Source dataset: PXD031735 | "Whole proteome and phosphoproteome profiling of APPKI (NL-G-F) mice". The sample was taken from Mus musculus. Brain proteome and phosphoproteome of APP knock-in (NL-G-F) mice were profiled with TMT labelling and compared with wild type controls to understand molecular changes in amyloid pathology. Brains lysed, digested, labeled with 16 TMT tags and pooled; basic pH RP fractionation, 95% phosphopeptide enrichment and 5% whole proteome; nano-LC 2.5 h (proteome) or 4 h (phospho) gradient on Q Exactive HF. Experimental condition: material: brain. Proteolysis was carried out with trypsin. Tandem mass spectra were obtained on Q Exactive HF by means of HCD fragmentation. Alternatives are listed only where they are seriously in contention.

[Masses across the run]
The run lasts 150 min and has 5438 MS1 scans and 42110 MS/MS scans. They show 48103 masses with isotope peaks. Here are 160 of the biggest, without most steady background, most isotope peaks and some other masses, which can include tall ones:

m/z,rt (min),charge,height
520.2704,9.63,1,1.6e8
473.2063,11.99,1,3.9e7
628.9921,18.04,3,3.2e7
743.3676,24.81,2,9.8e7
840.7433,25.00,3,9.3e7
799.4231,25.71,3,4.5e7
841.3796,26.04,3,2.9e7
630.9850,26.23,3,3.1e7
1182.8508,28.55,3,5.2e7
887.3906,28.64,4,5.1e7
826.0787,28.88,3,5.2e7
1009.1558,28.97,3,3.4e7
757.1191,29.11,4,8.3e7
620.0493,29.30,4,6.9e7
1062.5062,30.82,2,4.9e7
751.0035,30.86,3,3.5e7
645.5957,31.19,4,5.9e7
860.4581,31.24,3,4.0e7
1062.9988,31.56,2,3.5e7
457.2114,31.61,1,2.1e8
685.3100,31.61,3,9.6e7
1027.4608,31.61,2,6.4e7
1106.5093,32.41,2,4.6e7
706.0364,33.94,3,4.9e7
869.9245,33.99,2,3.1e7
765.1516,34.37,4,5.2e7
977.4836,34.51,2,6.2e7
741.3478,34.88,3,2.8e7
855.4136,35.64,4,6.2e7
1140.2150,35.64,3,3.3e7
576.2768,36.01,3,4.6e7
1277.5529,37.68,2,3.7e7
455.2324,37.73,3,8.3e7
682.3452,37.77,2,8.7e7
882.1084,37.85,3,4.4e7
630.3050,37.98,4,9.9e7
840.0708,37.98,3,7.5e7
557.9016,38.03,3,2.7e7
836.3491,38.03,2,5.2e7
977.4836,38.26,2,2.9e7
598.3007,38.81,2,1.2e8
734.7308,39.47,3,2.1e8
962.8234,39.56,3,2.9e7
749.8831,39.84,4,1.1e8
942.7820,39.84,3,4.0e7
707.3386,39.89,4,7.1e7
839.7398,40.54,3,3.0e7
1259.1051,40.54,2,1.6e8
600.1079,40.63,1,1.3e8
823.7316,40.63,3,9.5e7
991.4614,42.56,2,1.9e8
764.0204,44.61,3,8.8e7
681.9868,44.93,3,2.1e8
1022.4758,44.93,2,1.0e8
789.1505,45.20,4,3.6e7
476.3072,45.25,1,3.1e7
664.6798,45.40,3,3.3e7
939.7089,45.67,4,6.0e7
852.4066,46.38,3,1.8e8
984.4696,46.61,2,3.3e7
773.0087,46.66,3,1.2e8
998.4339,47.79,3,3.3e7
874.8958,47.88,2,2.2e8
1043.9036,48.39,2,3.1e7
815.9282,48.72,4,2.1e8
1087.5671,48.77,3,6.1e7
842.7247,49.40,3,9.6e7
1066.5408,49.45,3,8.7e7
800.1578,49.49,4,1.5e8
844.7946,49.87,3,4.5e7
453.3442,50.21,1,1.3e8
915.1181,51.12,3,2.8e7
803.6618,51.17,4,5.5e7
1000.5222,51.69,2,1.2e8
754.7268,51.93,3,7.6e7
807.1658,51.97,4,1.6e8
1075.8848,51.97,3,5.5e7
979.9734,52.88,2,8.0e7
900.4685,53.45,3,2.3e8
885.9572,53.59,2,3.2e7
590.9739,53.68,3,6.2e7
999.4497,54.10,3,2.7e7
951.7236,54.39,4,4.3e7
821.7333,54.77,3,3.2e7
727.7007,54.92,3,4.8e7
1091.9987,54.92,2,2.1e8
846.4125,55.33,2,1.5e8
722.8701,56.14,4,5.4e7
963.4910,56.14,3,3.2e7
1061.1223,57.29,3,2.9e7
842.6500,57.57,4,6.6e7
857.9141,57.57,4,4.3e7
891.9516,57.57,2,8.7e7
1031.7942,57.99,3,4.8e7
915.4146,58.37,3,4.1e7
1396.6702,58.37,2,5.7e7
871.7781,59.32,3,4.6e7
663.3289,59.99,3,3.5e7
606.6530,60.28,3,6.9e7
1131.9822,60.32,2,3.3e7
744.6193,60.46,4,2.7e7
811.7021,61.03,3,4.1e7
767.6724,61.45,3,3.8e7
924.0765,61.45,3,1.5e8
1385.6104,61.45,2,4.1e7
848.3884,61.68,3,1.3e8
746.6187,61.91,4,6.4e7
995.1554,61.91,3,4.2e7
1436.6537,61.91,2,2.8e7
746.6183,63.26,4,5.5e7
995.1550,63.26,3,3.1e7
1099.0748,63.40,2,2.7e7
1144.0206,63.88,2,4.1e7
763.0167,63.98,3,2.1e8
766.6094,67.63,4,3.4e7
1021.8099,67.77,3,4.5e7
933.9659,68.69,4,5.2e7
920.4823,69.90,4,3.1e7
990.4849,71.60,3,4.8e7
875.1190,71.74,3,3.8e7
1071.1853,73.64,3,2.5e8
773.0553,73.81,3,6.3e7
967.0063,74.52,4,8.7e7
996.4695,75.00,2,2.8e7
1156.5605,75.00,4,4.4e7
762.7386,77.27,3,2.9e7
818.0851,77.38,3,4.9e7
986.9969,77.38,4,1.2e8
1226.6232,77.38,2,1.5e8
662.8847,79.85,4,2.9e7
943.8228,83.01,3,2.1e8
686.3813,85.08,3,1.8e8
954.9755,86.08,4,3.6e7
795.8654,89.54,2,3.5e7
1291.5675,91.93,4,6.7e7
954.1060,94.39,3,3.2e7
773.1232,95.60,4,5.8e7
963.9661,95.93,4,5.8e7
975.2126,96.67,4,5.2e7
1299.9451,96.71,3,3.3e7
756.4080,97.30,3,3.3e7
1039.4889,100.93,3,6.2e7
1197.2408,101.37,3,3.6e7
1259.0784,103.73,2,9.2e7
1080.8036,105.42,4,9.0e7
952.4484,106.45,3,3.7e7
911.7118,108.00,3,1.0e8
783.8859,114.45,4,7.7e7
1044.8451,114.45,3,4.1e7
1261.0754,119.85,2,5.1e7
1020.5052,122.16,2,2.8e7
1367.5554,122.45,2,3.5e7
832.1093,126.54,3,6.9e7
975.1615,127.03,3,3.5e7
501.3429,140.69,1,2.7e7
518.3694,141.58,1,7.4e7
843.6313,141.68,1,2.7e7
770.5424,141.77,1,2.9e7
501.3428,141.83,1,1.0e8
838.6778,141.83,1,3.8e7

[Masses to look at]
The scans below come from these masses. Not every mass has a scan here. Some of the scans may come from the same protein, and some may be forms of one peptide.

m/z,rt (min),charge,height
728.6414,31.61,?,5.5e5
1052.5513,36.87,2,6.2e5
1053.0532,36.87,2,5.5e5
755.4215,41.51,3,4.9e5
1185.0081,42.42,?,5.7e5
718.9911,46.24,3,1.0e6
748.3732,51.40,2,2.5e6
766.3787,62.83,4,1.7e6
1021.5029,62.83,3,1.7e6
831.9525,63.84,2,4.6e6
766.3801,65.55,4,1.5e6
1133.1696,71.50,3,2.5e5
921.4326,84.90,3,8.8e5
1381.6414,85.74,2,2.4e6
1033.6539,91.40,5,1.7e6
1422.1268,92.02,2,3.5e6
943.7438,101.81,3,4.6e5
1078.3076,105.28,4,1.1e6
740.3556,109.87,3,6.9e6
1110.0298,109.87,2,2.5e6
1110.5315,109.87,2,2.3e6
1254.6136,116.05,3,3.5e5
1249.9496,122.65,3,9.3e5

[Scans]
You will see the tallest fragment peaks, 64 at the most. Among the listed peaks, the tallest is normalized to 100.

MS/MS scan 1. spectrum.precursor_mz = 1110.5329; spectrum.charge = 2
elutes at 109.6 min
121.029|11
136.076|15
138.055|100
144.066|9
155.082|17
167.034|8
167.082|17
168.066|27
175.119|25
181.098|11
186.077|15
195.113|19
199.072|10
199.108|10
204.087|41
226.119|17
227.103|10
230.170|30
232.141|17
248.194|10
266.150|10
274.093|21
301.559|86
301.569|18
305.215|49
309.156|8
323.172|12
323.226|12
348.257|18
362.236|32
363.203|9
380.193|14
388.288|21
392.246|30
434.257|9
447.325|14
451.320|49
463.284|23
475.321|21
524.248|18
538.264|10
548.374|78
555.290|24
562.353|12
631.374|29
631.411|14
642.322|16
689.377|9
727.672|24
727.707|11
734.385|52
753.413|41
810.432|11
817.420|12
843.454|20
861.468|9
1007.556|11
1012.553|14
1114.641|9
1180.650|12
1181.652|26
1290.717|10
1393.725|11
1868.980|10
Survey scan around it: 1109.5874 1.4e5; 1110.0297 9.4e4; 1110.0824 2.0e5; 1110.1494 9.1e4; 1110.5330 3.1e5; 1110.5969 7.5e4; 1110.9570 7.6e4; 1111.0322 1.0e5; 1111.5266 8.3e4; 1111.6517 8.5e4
Match: [+304.2071]-SAVS[+79.9663]PDLHIT[+79.9663]PIYEGR selected as M+1
Reliability: almost certain
Protein: Plakophilin-4 (Pkp4, Q68FH0)
Assigned peaks: 734.385 y6 | 305.215 intact tag | 392.246 b1 | 631.374 b4-H3PO4 | 1181.652 y10-H3PO4 isotope | 175.119 y1 | 463.284 b2 | 843.454 b6-H3PO4 | 524.248 y4 | 232.141 y2 | 136.076 immonium Y | 817.420 y7-H3PO4 | 1180.650 y10-H3PO4 | 562.353 b3

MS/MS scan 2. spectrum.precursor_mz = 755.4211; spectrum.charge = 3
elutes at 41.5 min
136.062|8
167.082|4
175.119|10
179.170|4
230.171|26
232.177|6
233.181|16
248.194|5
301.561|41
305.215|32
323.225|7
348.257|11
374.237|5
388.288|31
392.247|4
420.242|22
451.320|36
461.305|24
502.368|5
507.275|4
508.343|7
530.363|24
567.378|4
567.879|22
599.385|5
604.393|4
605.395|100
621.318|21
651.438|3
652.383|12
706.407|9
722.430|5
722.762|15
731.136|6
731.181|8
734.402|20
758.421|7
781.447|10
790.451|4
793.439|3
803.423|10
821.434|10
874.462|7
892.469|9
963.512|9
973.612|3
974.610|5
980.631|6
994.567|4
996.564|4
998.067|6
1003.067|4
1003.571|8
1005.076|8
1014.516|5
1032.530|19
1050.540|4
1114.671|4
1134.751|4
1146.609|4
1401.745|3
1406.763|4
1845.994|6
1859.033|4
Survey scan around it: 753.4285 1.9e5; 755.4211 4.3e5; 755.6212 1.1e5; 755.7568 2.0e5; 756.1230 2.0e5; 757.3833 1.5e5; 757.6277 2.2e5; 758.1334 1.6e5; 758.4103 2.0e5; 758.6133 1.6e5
Match: [+304.2071]-DSNLSAAS[+79.9663]PK[+304.2071]PGK[+304.2071]
Reliability: almost certain
Protein: Anillin (Anln, Q8K298)
Assigned peaks: 605.395 y3 | 451.320 y1 | 305.215 intact tag | 530.363 int PK[+304.2071] | 567.879 y5 2+ | 420.242 b1 | 621.318 b3 | 734.402 b4 | 1032.530 b8-H3PO4 | 722.762 parent-H3PO4 3+ | 821.434 b5 | 803.423 b5-H2O | 781.447 b10-H3PO4 2+ | 892.469 b6 | 963.512 b7 | 706.407 a4 | 508.343 y2 | 874.462 b6-H2O | 502.368 int PK[+304.2071]-CO | 507.275 b2 | 392.247 a1 | 1134.751 y5 | 793.439 a5

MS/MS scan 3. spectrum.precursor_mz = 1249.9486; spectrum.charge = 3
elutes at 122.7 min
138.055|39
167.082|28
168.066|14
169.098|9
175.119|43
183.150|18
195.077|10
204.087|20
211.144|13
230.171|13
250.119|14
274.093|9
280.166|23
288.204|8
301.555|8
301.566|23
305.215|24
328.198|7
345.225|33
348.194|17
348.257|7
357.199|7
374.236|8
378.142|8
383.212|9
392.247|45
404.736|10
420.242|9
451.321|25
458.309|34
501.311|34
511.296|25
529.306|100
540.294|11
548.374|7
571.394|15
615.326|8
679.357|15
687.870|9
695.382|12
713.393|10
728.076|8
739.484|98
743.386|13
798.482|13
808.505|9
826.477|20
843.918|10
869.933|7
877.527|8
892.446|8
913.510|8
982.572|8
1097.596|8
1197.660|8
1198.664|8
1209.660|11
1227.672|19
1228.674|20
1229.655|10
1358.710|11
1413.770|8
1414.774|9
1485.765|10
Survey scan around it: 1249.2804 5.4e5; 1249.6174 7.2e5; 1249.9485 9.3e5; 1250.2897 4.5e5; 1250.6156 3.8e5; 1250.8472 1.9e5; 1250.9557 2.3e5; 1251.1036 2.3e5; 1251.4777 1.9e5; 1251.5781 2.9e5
Match: [+304.2071]-SHPSLSTTNQQMS[+79.9663]PIIQSVGSTSSS[+79.9663]PALLGIR selected as M+2
Reliability: highly likely
Protein: Plakophilin-4 (Pkp4, Q68FH0)
Assigned peaks: 529.306 b2 | 739.484 y7 | 392.247 b1 | 175.119 y1 | 458.309 y4 | 501.311 a2 | 345.225 y3 | 511.296 b2-H2O | 305.215 intact tag | 826.477 b5 | 1228.674 y13-H3PO4 isotope | 1227.672 y13-H3PO4 | 183.150 int PI-CO | 348.194 b4-H2O 2+ | 571.394 y5 | 679.357 b10 2+ | 798.482 a5 | 743.386 b11 2+ | 211.144 int PI | 695.382 b4-H2O | 713.393 b4 | 404.736 b5-H2O 2+ | 1229.655 b9 | 1485.765 b11 | 169.098 int PA | 808.505 y8-H3PO4 | 1414.774 y15-H3PO4 isotope | 288.204 y2 | 615.326 b9 2+ | 913.510 b6 | 378.142 int S[+79.9663]PI | 1413.770 y15-H3PO4 | 1097.596 b8-H2O | 982.572 y10-H3PO4 | 328.198 y3-NH3 | 357.199 b4 2+

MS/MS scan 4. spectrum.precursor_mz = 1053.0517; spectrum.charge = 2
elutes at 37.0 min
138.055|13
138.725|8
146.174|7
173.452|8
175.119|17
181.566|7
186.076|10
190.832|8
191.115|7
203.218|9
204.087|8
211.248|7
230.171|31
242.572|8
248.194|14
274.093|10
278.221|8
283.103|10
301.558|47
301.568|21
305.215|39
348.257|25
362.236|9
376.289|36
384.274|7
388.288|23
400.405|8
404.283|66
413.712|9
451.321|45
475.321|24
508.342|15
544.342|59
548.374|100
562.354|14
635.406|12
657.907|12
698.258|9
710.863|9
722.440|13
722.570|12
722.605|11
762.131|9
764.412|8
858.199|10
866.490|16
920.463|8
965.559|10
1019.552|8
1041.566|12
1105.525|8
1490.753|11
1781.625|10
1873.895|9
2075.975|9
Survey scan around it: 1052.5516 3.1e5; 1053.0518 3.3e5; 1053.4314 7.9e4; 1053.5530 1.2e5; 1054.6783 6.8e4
Match: [+304.2071]-VASPS[+79.9663]QGQVGSSSPK[+304.2071] selected as M+1
Reliability: about even
Also possible: [+304.2071]-VAS[+79.9663]PSQGQVGSSSPK[+304.2071] selected as M+1 - about even
The peaks do not settle the modification site.
Protein: Plakophilin-4 (Pkp4, Q68FH0)
Assigned peaks, taking the likeliest candidate: 548.374 y2 | 404.283 b1 | 544.342 b3-H2O | 451.321 y1 | 305.215 intact tag | 376.289 a1 | 475.321 b2 | 866.490 y6 | 562.354 b3 | 722.440 y4 | 1041.566 b8-H3PO4 | 635.406 y3 | 965.559 y7

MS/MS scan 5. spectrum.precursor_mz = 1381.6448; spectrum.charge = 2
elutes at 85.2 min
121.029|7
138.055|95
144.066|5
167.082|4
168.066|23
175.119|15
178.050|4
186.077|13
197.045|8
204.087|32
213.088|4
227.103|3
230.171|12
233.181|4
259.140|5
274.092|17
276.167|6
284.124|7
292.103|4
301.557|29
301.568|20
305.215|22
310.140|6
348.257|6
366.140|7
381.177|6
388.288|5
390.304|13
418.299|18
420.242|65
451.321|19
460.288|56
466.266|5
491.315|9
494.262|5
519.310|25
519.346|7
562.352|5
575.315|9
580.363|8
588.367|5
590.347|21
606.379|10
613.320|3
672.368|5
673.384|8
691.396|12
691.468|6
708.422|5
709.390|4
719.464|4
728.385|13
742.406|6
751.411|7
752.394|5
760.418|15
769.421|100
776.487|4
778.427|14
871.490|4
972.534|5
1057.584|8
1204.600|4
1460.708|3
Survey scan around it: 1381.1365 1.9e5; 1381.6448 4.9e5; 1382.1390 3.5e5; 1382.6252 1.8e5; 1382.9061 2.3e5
Match: [+304.2071]-LTSIGS[+79.9663]DEDEETETYQEK[+304.2071]
Reliability: highly likely
Protein: Solute carrier family 12 member 6 (Slc12a6, Q924N4)
Assigned peaks: 305.215 intact tag | 451.321 y1 | 418.299 b1 | 390.304 a1 | 691.396 y3-NH3 | 606.379 b3 | 580.363 y2 | 519.346 b2 | 691.468 a4 | 562.352 y2-H2O | 972.534 y5 | 708.422 y3 | 588.367 b3-H2O | 776.487 b5 | 871.490 y4 | 1204.600 b9-H3PO4 | 719.464 b4 | 1460.708 y9

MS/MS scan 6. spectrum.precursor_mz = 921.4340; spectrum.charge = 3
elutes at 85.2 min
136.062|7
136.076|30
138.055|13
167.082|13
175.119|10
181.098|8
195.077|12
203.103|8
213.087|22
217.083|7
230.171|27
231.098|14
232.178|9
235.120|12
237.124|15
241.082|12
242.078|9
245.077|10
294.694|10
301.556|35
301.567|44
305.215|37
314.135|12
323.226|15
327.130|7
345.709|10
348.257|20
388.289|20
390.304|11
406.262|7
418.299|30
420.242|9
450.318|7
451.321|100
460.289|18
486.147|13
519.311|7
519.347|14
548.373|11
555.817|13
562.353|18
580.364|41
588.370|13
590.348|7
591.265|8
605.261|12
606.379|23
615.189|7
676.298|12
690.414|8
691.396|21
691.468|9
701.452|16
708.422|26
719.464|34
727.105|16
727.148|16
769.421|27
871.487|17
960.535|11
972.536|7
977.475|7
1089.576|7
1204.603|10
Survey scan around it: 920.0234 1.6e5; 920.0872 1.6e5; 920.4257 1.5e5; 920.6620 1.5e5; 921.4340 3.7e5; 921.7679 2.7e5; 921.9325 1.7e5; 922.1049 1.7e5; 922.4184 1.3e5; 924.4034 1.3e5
Same neutral mass as scan 5, at another charge and at about the same time. Shared peaks include scan 5's b2, b3, b4, y1, y2, y3, y4 and y5.
Match: [+304.2071]-LTSIGS[+79.9663]DEDEETETYQEK[+304.2071]
Reliability: almost certain
Protein: Solute carrier family 12 member 6 (Slc12a6, Q924N4)
Assigned peaks: 451.321 y1 | 580.364 y2 | 305.215 intact tag | 719.464 b4 | 418.299 b1 | 136.076 immonium Y | 708.422 y3 | 606.379 b3 | 213.087 int ET-H2O | 691.396 y3-NH3 | 562.353 y2-H2O | 871.487 y4 | 701.452 b4-H2O | 519.347 b2 | 231.098 int ET | 588.370 b3-H2O | 390.304 a1 | 960.535 b7-H3PO4 | 1204.603 b9-H3PO4 | 345.709 y3-H2O 2+ | 245.077 int DE | 691.468 a4 | 203.103 int ET-CO | 690.414 y3-H2O | 1089.576 b8-H3PO4 | 972.536 y5 | 217.083 int DE-CO

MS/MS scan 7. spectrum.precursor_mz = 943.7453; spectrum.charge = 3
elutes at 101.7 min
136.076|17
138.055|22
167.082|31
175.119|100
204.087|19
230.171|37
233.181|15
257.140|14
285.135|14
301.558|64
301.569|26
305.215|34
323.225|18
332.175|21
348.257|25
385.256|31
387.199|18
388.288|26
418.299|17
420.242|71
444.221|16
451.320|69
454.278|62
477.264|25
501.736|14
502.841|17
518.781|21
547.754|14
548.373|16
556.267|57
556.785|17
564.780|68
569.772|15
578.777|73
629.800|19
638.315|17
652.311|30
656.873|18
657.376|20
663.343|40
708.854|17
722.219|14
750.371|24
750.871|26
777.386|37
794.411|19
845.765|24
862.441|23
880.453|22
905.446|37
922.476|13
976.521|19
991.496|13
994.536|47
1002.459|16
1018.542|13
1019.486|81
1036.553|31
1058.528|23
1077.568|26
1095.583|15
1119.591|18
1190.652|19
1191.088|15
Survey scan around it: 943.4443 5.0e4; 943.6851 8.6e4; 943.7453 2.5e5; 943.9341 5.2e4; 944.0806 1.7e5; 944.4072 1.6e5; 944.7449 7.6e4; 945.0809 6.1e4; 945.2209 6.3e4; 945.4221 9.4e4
Match: [+304.2071]-DGWNQNHFIT[+79.9663]PVS[+79.9663]T[+79.9663]LERDR
Reliability: highly likely
Protein: Plakophilin-4 (Pkp4, Q68FH0)
Assigned peaks: 175.119 y1 | 1019.486 b6 | 578.777 b7 2+ | 420.242 b1 | 663.343 b3 | 905.446 b5 | 777.386 b4 | 305.215 intact tag | 652.311 b8 2+ | 750.871 b10-H3PO4 2+ isotope | 477.264 b2 | 750.371 b10-H3PO4 2+ | 708.854 b9 2+ | 1002.459 b6-NH3 | 569.772 b7-H2O 2+ | 991.496 a6

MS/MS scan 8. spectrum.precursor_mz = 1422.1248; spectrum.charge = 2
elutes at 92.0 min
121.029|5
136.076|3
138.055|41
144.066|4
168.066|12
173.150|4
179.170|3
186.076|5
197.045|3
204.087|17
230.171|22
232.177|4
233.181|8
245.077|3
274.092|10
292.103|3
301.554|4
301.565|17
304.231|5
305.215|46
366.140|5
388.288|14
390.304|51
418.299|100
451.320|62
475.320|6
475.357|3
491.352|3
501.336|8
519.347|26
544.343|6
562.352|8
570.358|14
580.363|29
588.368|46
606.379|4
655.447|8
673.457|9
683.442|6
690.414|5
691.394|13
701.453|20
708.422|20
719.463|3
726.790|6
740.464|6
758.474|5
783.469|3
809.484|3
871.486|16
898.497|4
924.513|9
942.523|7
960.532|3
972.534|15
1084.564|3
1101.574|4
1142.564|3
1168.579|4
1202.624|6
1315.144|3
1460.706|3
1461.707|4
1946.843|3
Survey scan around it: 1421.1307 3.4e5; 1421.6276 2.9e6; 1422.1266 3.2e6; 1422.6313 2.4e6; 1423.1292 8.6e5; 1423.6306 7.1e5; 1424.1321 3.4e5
Match: [+304.2071]-LTS[+79.9663]IGS[+79.9663]DEDEETETYQEK[+304.2071] selected as M+1
Reliability: more likely than not
Also possible: [+304.2071]-LTSIGS[+79.9663]DEDEET[+79.9663]ETYQEK[+304.2071] selected as M+1 - less likely
The peaks do not settle the modification site.
Protein: Solute carrier family 12 member 6 (Slc12a6, Q924N4)
Assigned peaks, taking the likeliest candidate: 418.299 b1 | 451.320 y1 | 390.304 a1 | 588.368 b3-H3PO4 | 305.215 intact tag | 580.363 y2 | 519.347 b2 | 701.453 b4-H3PO4 | 708.422 y3 | 871.486 y4 | 972.534 y5 | 691.394 y3-NH3 | 501.336 b2-H2O | 562.352 y2-H2O | 1202.624 y7 | 690.414 y3-H2O | 758.474 b5-H3PO4 | 1101.574 y6 | 1461.707 y9 isotope | 136.076 immonium Y | 491.352 a2 | 245.077 int DE | 1460.706 y9

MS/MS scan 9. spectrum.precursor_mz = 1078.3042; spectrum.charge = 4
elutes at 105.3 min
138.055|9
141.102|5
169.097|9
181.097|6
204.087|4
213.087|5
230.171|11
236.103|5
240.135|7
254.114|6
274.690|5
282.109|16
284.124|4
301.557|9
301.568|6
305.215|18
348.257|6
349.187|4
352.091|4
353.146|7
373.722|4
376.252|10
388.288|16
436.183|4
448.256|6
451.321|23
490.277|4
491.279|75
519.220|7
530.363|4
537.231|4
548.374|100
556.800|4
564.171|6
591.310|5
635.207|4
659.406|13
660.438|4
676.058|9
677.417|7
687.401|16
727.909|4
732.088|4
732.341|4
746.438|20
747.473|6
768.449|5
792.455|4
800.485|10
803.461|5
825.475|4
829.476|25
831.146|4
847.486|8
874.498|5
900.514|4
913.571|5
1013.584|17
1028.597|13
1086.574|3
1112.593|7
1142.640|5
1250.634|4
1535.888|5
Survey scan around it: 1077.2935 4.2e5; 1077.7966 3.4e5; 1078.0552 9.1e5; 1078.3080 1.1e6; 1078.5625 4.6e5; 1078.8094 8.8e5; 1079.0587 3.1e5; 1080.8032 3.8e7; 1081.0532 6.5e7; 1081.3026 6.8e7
Match: [+304.2071]-ADPVLLN[+0.9840]NHS[+79.9663]NLK[+304.2071]PAPTVPAAPSSPDATS[+79.9663]EPK[+304.2071] selected as M+1
Reliability: highly likely
Protein: Cell cycle exit and neuronal differentiation protein 1 (Cend1, Q9JKC6)
Assigned peaks: 548.374 y2 | 491.279 b2 | 451.321 y1 | 746.438 y4-H3PO4 | 305.215 intact tag | 687.401 b4 | 659.406 y3-H2O | 1028.597 b7 | 376.252 b1 | 800.485 b5 | 169.097 int PA | 847.486 y5-H3PO4 | 677.417 y3 | 240.135 int PAA | 348.257 a1 | 141.102 int PA-CO | 1142.640 b8 | 274.690 y2 2+ | 213.087 int DP | 913.571 b6 | 284.124 int PDA | 373.722 y4-H3PO4 2+ | 530.363 y2-H2O | 660.438 int NLK[+304.2071]

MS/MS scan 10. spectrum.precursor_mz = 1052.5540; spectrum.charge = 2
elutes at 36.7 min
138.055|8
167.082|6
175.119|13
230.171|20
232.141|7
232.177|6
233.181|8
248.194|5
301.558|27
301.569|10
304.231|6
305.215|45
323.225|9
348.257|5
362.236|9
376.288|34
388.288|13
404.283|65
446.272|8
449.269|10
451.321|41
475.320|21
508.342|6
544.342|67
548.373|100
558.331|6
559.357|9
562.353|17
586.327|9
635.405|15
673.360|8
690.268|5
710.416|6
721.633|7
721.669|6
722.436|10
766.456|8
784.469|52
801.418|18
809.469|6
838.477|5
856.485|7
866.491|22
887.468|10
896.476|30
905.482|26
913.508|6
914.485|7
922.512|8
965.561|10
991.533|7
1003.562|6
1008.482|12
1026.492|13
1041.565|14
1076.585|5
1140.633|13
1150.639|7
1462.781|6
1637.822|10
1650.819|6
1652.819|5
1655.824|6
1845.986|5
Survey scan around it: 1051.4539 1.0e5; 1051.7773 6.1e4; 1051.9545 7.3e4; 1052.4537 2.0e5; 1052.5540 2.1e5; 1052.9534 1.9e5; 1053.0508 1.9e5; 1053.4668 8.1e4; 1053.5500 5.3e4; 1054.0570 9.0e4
Match: [+304.2071]-VAS[+79.9663]PSQGQVGSSSPK[+304.2071]
Reliability: highly likely
Also possible: [+304.2071]-VASPS[+79.9663]QGQVGSSSPK[+304.2071] - less likely
The peaks do not settle the modification site.
Protein: Plakophilin-4 (Pkp4, Q68FH0)
Assigned peaks, taking the likeliest candidate: 548.373 y2 | 544.342 b3-H3PO4 | 404.283 b1 | 305.215 intact tag | 451.321 y1 | 376.288 a1 | 866.491 y6 | 475.320 b2 | 635.405 y3 | 1041.565 b8-H3PO4 | 1140.633 b9-H3PO4 | 722.436 y4 | 965.561 y7 | 856.485 b6-H3PO4 | 1150.639 y9 | 913.508 b7-H3PO4 | 809.469 y5 | 1462.781 y12 | 1003.562 parent-H3PO4 2+ | 1076.585 y8-NH3

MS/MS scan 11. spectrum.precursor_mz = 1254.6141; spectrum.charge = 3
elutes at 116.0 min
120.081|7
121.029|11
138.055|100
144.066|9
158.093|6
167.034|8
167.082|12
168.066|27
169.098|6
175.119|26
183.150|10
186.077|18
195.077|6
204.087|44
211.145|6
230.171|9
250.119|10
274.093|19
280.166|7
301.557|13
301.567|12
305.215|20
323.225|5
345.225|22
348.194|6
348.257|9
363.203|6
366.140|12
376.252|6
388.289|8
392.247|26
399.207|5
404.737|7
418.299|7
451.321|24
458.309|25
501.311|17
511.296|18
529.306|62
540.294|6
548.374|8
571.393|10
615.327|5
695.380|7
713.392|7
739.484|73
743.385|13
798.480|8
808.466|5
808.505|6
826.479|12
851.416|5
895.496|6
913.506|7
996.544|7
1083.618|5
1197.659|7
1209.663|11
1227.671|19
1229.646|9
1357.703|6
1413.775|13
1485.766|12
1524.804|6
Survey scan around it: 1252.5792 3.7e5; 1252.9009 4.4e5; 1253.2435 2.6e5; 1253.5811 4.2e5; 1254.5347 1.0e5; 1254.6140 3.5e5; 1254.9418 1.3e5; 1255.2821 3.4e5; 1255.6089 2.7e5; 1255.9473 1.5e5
Match: [+304.2071]-SHPSLSTTNQQM[+15.9949]S[+79.9663]PIIQSVGSTSSS[+79.9663]PALLGIR
Reliability: highly likely
Protein: Plakophilin-4 (Pkp4, Q68FH0)
Assigned peaks: 739.484 y7 | 529.306 b2 | 175.119 y1 | 392.247 b1 | 458.309 y4 | 345.225 y3 | 305.215 intact tag | 1227.671 y13-H3PO4 | 511.296 b2-H2O | 501.311 a2 | 743.385 b11 2+ | 1413.775 y15-H3PO4 | 1485.766 b11 | 826.479 b5 | 571.393 y5 | 183.150 int PI-CO | 1229.646 b9 | 798.480 a5 | 913.506 b6 | 404.737 b5-H2O 2+ | 996.544 b7-H2O | 695.380 b4-H2O | 713.392 b4 | 895.496 b6-H2O | 348.194 b4-H2O 2+ | 211.145 int PI | 169.098 int PA | 808.505 y8-H3PO4 | 1357.703 b10 | 158.093 y1-NH3 | 615.327 b9 2+ | 851.416 b13-H3PO4 2+ | 1083.618 y11-H3PO4 | 808.466 b5-H2O

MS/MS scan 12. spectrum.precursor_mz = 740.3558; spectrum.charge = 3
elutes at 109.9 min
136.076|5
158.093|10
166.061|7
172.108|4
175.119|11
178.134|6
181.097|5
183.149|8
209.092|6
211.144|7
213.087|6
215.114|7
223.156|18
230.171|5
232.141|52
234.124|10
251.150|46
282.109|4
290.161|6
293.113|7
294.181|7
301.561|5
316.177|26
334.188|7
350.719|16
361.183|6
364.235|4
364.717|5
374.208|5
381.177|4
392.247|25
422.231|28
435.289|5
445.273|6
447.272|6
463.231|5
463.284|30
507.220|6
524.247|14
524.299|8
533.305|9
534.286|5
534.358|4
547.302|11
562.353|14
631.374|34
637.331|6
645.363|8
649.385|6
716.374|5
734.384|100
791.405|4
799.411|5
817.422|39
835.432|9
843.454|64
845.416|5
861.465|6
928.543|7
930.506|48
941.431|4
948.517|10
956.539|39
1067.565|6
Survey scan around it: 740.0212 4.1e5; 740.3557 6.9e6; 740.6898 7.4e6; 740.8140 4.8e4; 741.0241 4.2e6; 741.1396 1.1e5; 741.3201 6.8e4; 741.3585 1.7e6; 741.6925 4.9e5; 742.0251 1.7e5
Match: [+304.2071]-SAVS[+79.9663]PDLHIT[+79.9663]PIYEGR
Reliability: almost certain
Protein: Plakophilin-4 (Pkp4, Q68FH0)
Assigned peaks: 734.384 y6 | 843.454 b6-H3PO4 | 232.141 y2 | 930.506 y8-H3PO4 | 251.150 int LH | 817.422 y7-H3PO4 | 956.539 b7-H3PO4 | 631.374 b4-H3PO4 | 463.284 b2 | 392.247 b1 | 223.156 int LH-CO | 562.353 b3 | 524.247 y4 | 175.119 y1 | 547.302 b8-H3PO4 2+ | 158.093 y1-NH3 | 183.149 int PI-CO | 211.144 int PI | 293.113 int YE | 215.114 y2-NH3 | 445.273 b2-H2O | 1067.565 y9-H3PO4 | 213.087 int PD | 637.331 y5 | 361.183 y3 | 507.220 y4-NH3 | 435.289 a2 | 463.231 int PDLH | 716.374 y6-H2O | 136.076 immonium Y | 534.286 y9-H3PO4 2+ | 374.208 int PIY | 181.097 y3 2+ | 364.235 int LHI | 534.358 a3 | 941.431 b6

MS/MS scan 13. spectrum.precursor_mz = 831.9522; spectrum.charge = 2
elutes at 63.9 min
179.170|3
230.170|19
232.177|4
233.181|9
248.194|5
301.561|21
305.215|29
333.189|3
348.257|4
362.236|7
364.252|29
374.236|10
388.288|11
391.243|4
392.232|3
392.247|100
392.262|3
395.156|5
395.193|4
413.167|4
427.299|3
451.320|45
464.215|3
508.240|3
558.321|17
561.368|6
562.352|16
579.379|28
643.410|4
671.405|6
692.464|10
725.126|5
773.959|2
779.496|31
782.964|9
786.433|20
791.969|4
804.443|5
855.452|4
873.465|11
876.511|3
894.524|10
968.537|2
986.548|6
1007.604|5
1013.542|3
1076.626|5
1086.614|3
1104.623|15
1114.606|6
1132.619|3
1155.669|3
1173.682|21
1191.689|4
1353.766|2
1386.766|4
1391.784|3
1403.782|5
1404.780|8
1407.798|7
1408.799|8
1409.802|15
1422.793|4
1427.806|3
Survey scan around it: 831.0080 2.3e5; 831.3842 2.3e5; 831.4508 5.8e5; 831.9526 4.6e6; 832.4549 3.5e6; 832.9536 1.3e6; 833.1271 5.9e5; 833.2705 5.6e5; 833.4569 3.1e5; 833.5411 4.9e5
Match: [+304.2071]-SPS[+79.9663]IDSIQK[+304.2071]
Reliability: highly likely
Protein: Plakophilin-4 (Pkp4, Q68FH0) (or a close relative)
Assigned peaks: 392.247 b1 | 451.320 y1 | 779.496 y4 | 305.215 intact tag | 364.252 a1 | 579.379 y2 | 1173.682 y8-H3PO4 | 786.433 b5-H3PO4 | 558.321 b3-H3PO4 | 562.352 y2-NH3 | 873.465 b6-H3PO4 | 692.464 y3 | 894.524 y5 | 782.964 parent-H3PO4 2+ | 1114.606 b8-H3PO4 | 986.548 b7-H3PO4 | 561.368 y2-H2O | 671.405 b4-H3PO4 | 1076.626 y7-H3PO4 | 1007.604 y6 | 876.511 y5-H2O

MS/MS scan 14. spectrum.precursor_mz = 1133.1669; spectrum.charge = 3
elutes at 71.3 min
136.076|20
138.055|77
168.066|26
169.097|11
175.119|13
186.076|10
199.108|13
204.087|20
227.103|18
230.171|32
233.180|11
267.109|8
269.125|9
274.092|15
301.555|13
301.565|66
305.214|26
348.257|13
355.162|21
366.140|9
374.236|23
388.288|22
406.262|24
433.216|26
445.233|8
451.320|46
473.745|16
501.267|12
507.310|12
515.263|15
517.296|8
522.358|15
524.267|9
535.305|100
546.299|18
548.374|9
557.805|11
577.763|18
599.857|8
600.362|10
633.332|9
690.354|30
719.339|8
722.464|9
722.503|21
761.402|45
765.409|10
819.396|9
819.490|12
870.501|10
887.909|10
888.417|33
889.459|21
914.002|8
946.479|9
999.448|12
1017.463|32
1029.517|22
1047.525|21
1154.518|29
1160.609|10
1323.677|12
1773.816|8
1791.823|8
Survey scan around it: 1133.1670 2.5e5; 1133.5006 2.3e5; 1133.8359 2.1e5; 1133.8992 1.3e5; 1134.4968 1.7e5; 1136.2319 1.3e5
Match: [+304.2071]-TEPEQGTLYS[+79.9663]PEQTSLHES[+79.9663]EGSLGNSR
Reliability: about even
Also possible: [+304.2071]-TEPEQGTLYSPEQTS[+79.9663]LHES[+79.9663]EGSLGNSR - less likely; [+304.2071]-TEPEQGTLYSPEQT[+79.9663]SLHES[+79.9663]EGSLGNSR - less likely
The peaks do not settle the modification site.
Protein: Plakophilin-4 (Pkp4, Q68FH0)
Assigned peaks, taking the likeliest candidate: 535.305 b2 | 761.402 b4 | 888.417 y9-H3PO4 | 1017.463 y10-H3PO4 | 690.354 y7 | 1154.518 y11-H3PO4 | 305.214 intact tag | 433.216 y4 | 406.262 b1 | 1029.517 b7-H2O | 355.162 int PEQ | 1047.525 b7 | 889.459 b5 | 136.076 immonium Y | 227.103 int EP | 577.763 y11-H3PO4 2+ | 546.299 y5 | 175.119 y1 | 199.108 int EP-CO | 507.310 a2 | 1323.677 b9 | 1160.609 b8 | 633.332 y6 | 819.396 y8 | 946.479 b6 | 517.296 b2-H2O | 267.109 int HE

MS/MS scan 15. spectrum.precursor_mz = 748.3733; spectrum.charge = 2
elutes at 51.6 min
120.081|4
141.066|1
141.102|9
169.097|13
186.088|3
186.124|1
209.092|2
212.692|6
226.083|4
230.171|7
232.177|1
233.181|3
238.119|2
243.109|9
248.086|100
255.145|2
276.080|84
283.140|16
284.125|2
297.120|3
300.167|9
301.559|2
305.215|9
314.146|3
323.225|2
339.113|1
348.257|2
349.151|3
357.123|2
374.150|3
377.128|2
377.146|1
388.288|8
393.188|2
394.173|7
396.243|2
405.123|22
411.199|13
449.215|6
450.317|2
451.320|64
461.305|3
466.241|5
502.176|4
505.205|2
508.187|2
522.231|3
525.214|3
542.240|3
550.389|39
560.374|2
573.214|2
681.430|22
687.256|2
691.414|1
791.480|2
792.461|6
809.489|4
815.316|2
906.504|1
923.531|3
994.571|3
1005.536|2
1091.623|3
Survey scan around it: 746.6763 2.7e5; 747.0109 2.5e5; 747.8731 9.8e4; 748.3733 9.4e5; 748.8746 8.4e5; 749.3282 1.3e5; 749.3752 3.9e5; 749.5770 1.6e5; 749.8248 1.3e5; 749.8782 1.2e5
Match: unidentified

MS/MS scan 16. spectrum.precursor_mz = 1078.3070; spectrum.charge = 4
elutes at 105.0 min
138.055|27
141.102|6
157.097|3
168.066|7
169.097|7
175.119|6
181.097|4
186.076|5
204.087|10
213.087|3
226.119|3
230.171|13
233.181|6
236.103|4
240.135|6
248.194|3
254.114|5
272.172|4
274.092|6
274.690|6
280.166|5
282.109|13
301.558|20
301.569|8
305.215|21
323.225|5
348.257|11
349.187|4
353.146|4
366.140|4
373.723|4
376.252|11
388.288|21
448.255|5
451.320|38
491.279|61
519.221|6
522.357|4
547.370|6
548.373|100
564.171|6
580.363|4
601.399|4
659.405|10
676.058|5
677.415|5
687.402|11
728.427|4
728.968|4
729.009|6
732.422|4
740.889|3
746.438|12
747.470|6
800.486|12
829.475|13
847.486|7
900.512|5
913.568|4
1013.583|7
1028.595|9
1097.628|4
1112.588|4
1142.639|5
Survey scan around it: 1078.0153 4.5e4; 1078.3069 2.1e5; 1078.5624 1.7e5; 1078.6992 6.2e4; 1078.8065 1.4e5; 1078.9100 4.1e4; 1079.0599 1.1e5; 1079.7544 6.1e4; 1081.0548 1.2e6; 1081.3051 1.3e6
Match: [+304.2071]-ADPVLLN[+0.9840]NHS[+79.9663]NLK[+304.2071]PAPT[+79.9663]VPAAPSSPDATSEPK[+304.2071] selected as M+1
Reliability: more likely than not
Also possible: [+304.2071]-ADPVLLNNHSNLK[+304.2071]PAPTVPAAPSS[+79.9663]PDATS[+79.9663]EPK[+304.2071] selected as M+2 - less likely
Protein: Cell cycle exit and neuronal differentiation protein 1 (Cend1, Q9JKC6), if the peptide is right
Assigned peaks, taking the likeliest candidate: 548.373 y2 | 491.279 b2 | 451.320 y1 | 305.215 intact tag | 746.438 y4-H2O | 800.486 b5 | 348.257 a1 | 687.402 b4 | 376.252 b1 | 659.405 y3-H2O | 1028.595 b7 | 847.486 y5-H2O | 169.097 int PA | 274.690 y2 2+ | 141.102 int PA-CO | 240.135 int PAA | 677.415 y3 | 1142.639 b8 | 913.568 b6 | 373.723 y4-H2O 2+ | 601.399 int K[+304.2071]PA | 213.087 int DP

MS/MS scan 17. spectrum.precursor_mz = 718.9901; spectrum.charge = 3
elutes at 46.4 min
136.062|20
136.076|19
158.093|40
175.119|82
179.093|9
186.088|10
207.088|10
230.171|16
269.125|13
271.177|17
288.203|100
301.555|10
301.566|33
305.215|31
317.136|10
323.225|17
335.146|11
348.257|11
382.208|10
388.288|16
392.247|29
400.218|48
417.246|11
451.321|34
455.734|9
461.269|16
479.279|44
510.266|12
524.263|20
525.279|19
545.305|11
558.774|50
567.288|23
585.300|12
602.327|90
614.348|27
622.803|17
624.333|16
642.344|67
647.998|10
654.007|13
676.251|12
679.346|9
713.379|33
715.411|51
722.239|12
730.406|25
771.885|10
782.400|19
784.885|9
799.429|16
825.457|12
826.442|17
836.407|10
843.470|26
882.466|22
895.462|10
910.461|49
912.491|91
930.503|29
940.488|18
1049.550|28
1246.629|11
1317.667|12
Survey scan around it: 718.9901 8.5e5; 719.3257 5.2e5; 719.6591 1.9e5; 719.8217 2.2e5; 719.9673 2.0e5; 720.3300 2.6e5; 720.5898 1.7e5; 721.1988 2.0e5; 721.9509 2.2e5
Match: [+304.2071]-SSYAS[+79.9663]QHS[+79.9663]QLGQELR
Reliability: almost certain
Protein: Plakophilin-4 (Pkp4, Q68FH0)
Assigned peaks: 288.203 y2 | 912.491 y8-H3PO4 | 602.327 y5 | 175.119 y1 | 642.344 b3 | 715.411 y6 | 910.461 b6-H3PO4 | 400.218 y3-NH3 | 479.279 b2 | 158.093 y1-NH3 | 713.379 b4 | 305.215 intact tag | 392.247 b1 | 1049.550 y9-H3PO4 | 614.348 a3 | 843.470 y7 | 524.263 b7-H3PO4 2+ | 136.076 immonium Y | 782.400 b5-H3PO4 | 525.279 y9-H3PO4 2+ | 826.442 y7-NH3 | 271.177 y2-NH3 | 461.269 b2-H2O | 624.333 b3-H2O | 825.457 y7-H2O | 585.300 y5-NH3 | 417.246 y3 | 545.305 y4 | 186.088 int GQ

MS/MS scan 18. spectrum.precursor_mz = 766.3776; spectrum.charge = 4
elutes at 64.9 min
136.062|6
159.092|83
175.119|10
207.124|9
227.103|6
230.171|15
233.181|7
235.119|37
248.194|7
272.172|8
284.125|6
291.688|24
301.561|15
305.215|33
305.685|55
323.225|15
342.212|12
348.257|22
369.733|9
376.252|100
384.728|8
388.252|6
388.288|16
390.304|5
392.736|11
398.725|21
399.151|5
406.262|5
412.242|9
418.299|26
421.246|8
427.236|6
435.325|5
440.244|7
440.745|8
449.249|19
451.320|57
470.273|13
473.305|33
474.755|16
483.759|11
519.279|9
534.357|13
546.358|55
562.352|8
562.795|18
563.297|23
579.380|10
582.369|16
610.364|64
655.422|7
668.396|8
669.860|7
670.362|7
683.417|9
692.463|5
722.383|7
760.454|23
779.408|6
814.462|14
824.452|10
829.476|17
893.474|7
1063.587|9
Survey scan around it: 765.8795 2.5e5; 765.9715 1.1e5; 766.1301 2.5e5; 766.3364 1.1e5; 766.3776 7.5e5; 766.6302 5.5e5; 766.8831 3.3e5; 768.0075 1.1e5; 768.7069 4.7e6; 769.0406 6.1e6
Match: [+304.2071]-LQHTGPADDGATRS[+79.9663]PS[+79.9663]IDSIQK[+304.2071]
Reliability: less likely
Also possible: [+304.2071]-LQHTGPADDGAT[+79.9663]RS[+79.9663]PSIDSIQK[+304.2071] - less likely; [+304.2071]-LQHTGPADDGATRS[+79.9663]PSIDS[+79.9663]IQK[+304.2071] - less likely; [+304.2071]-LQHTGPADDGATRSPS[+79.9663]IDS[+79.9663]IQK[+304.2071] - less likely
The peaks do not settle the modification site.
Protein: Plakophilin-4 (Pkp4, Q68FH0), if the peptide is right
Assigned peaks, taking the likeliest candidate: 451.320 y1 | 546.358 b2 | 305.215 intact tag | 418.299 b1 | 342.212 b3 2+ | 392.736 b4 2+ | 579.380 y2 | 824.452 b5-NH3 | 683.417 b3 | 412.242 b5-H2O 2+ | 562.352 y2-NH3 | 421.246 b5 2+ | 655.422 a3 | 284.125 int PAD | 390.304 a1 | 692.463 y3 | 399.151 int PADD

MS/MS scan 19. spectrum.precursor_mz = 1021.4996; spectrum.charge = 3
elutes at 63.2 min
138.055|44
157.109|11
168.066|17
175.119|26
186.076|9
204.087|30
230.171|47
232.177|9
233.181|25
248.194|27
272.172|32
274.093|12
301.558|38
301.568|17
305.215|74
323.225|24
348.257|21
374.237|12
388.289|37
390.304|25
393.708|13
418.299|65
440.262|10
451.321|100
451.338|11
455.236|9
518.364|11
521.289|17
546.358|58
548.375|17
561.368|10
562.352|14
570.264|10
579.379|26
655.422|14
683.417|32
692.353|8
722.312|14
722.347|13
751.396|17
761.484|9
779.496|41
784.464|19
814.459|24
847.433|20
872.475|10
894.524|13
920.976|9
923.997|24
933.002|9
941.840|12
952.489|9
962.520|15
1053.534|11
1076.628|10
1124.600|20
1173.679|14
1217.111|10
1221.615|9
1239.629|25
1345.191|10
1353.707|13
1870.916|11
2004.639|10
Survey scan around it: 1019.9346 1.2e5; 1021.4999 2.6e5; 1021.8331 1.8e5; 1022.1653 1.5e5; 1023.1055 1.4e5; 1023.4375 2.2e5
Relative to scan 13, the neutral mass is about 1399.59 Da heavier. Shared peaks include that scan's y1, y2, y4 and y5.
Match: [+304.2071]-LQHTGPADDGATRS[+79.9663]PS[+79.9663]IDSIQK[+304.2071]
Reliability: highly likely
Also possible: [+304.2071]-LQHTGPADDGAT[+79.9663]RSPS[+79.9663]IDSIQK[+304.2071] - less likely
The peaks do not settle the modification site.
Protein: Plakophilin-4 (Pkp4, Q68FH0)
Assigned peaks, taking the likeliest candidate: 451.321 y1 | 305.215 intact tag | 418.299 b1 | 546.358 b2 | 779.496 y4 | 683.417 b3 | 579.379 y2 | 390.304 a1 | 1239.629 b9 | 847.433 b14-H3PO4 2+ | 1124.600 b8 | 784.464 b4 | 1173.679 y8-H3PO4 | 655.422 a3 | 562.352 y2-NH3 | 894.524 y5 | 518.364 a2 | 561.368 y2-H2O | 1076.628 y7-H3PO4 | 1221.615 b9-H2O | 761.484 y4-H2O

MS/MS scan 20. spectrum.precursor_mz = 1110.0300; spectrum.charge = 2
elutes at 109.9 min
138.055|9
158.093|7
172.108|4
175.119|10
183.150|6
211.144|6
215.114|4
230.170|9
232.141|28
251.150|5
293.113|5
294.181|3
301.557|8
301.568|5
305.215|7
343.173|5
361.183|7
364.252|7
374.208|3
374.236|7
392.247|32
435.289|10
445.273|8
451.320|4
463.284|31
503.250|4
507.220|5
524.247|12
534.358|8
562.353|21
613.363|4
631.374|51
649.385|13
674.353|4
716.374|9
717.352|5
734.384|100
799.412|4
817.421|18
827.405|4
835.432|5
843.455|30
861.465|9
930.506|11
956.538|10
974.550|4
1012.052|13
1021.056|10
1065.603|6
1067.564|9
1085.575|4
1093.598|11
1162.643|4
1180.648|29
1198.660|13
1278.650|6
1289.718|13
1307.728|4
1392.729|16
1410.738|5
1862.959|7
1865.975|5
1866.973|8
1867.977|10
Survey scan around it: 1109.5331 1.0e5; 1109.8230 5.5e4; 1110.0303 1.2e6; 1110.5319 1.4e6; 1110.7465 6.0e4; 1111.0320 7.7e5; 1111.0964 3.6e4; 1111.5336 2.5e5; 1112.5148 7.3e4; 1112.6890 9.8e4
The same neutral mass as scan 12, in a different charge state and at about the same time. Shared peaks include that scan's b1, b2, b3, y1, y2, y3, y4 and y6.
Match: [+304.2071]-SAVS[+79.9663]PDLHIT[+79.9663]PIYEGR
Reliability: almost certain
Protein: Plakophilin-4 (Pkp4, Q68FH0)
Assigned peaks: 734.384 y6 | 631.374 b4-H3PO4 | 392.247 b1 | 463.284 b2 | 843.455 b6-H3PO4 | 1180.648 y10-H3PO4 | 232.141 y2 | 562.353 b3 | 817.421 y7-H3PO4 | 1392.729 y12-H3PO4 | 524.247 y4 | 930.506 y8-H3PO4 | 1093.598 b8-H3PO4 | 956.538 b7-H3PO4 | 435.289 a2 | 175.119 y1 | 716.374 y6-H2O | 1067.564 y9-H3PO4 | 445.273 b2-H2O | 534.358 a3 | 364.252 a1 | 305.215 intact tag | 158.093 y1-NH3 | 361.183 y3 | 183.150 int PI-CO | 211.144 int PI | 343.173 y3-H2O | 507.220 y4-NH3 | 293.113 int YE | 251.150 int LH | 717.352 y6-NH3 | 503.250 int PIYE | 215.114 y2-NH3 | 374.208 int PIY

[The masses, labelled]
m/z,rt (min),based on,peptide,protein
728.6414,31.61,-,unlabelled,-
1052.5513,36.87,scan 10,[+304.2071]-VAS[+79.9663]PSQGQVGSSSPK[+304.2071] (site uncertain),Pkp4
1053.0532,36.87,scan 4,[+304.2071]-VASPS[+79.9663]QGQVGSSSPK[+304.2071] selected as M+1 (site uncertain),Pkp4
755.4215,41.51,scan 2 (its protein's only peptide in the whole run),[+304.2071]-DSNLSAAS[+79.9663]PK[+304.2071]PGK[+304.2071],Anln (rests on one peptide)
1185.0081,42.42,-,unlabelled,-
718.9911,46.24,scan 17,[+304.2071]-SSYAS[+79.9663]QHS[+79.9663]QLGQELR,Pkp4
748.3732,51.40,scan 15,unlabelled,-
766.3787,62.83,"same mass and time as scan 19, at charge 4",[+304.2071]-LQHTGPADDGATRS[+79.9663]PS[+79.9663]IDSIQK[+304.2071] (site uncertain),Pkp4
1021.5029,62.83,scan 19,[+304.2071]-LQHTGPADDGATRS[+79.9663]PS[+79.9663]IDSIQK[+304.2071] (site uncertain),Pkp4
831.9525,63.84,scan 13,[+304.2071]-SPS[+79.9663]IDSIQK[+304.2071],Pkp4 (or a close relative)
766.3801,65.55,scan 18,[+304.2071]-LQHTGPADDGATRS[+79.9663]PS[+79.9663]IDSIQK[+304.2071] (only a guess),"Pkp4, if the peptide is right"
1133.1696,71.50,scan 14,[+304.2071]-TEPEQGTLYS[+79.9663]PEQTSLHES[+79.9663]EGSLGNSR (site uncertain),Pkp4
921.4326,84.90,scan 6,[+304.2071]-LTSIGS[+79.9663]DEDEETETYQEK[+304.2071],Slc12a6
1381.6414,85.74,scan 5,[+304.2071]-LTSIGS[+79.9663]DEDEETETYQEK[+304.2071],Slc12a6
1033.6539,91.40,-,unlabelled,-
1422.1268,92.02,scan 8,[+304.2071]-LTS[+79.9663]IGS[+79.9663]DEDEETETYQEK[+304.2071] selected as M+1 (site uncertain),Slc12a6
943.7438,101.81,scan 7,[+304.2071]-DGWNQNHFIT[+79.9663]PVS[+79.9663]T[+79.9663]LERDR,Pkp4
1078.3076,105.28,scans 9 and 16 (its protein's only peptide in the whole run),[+304.2071]-ADPVLLN[+0.9840]NHS[+79.9663]NLK[+304.2071]PAPTVPAAPSSPDATS[+79.9663]EPK[+304.2071] selected as M+1,Cend1 (rests on one peptide)
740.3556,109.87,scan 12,[+304.2071]-SAVS[+79.9663]PDLHIT[+79.9663]PIYEGR,Pkp4
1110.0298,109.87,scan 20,[+304.2071]-SAVS[+79.9663]PDLHIT[+79.9663]PIYEGR,Pkp4
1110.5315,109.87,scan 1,[+304.2071]-SAVS[+79.9663]PDLHIT[+79.9663]PIYEGR selected as M+1,Pkp4
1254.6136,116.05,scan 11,[+304.2071]-SHPSLSTTNQQM[+15.9949]S[+79.9663]PIIQSVGSTSSS[+79.9663]PALLGIR,Pkp4
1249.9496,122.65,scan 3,[+304.2071]-SHPSLSTTNQQMS[+79.9663]PIIQSVGSTSSS[+79.9663]PALLGIR selected as M+2,Pkp4

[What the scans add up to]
- Scans 1, 3, 4, 7, 10, 11, 12, 13, 14, 17, 19 and 20: 8 peptides of Plakophilin-4 (Pkp4, Q68FH0). These scans cover residues 118-144, 324-338, 387-417, 496-517, 1003-1021 and 1024-1055 of its 1190 residues. 1 of the peptides could also come from a close relative. Scan 18 may belong here too.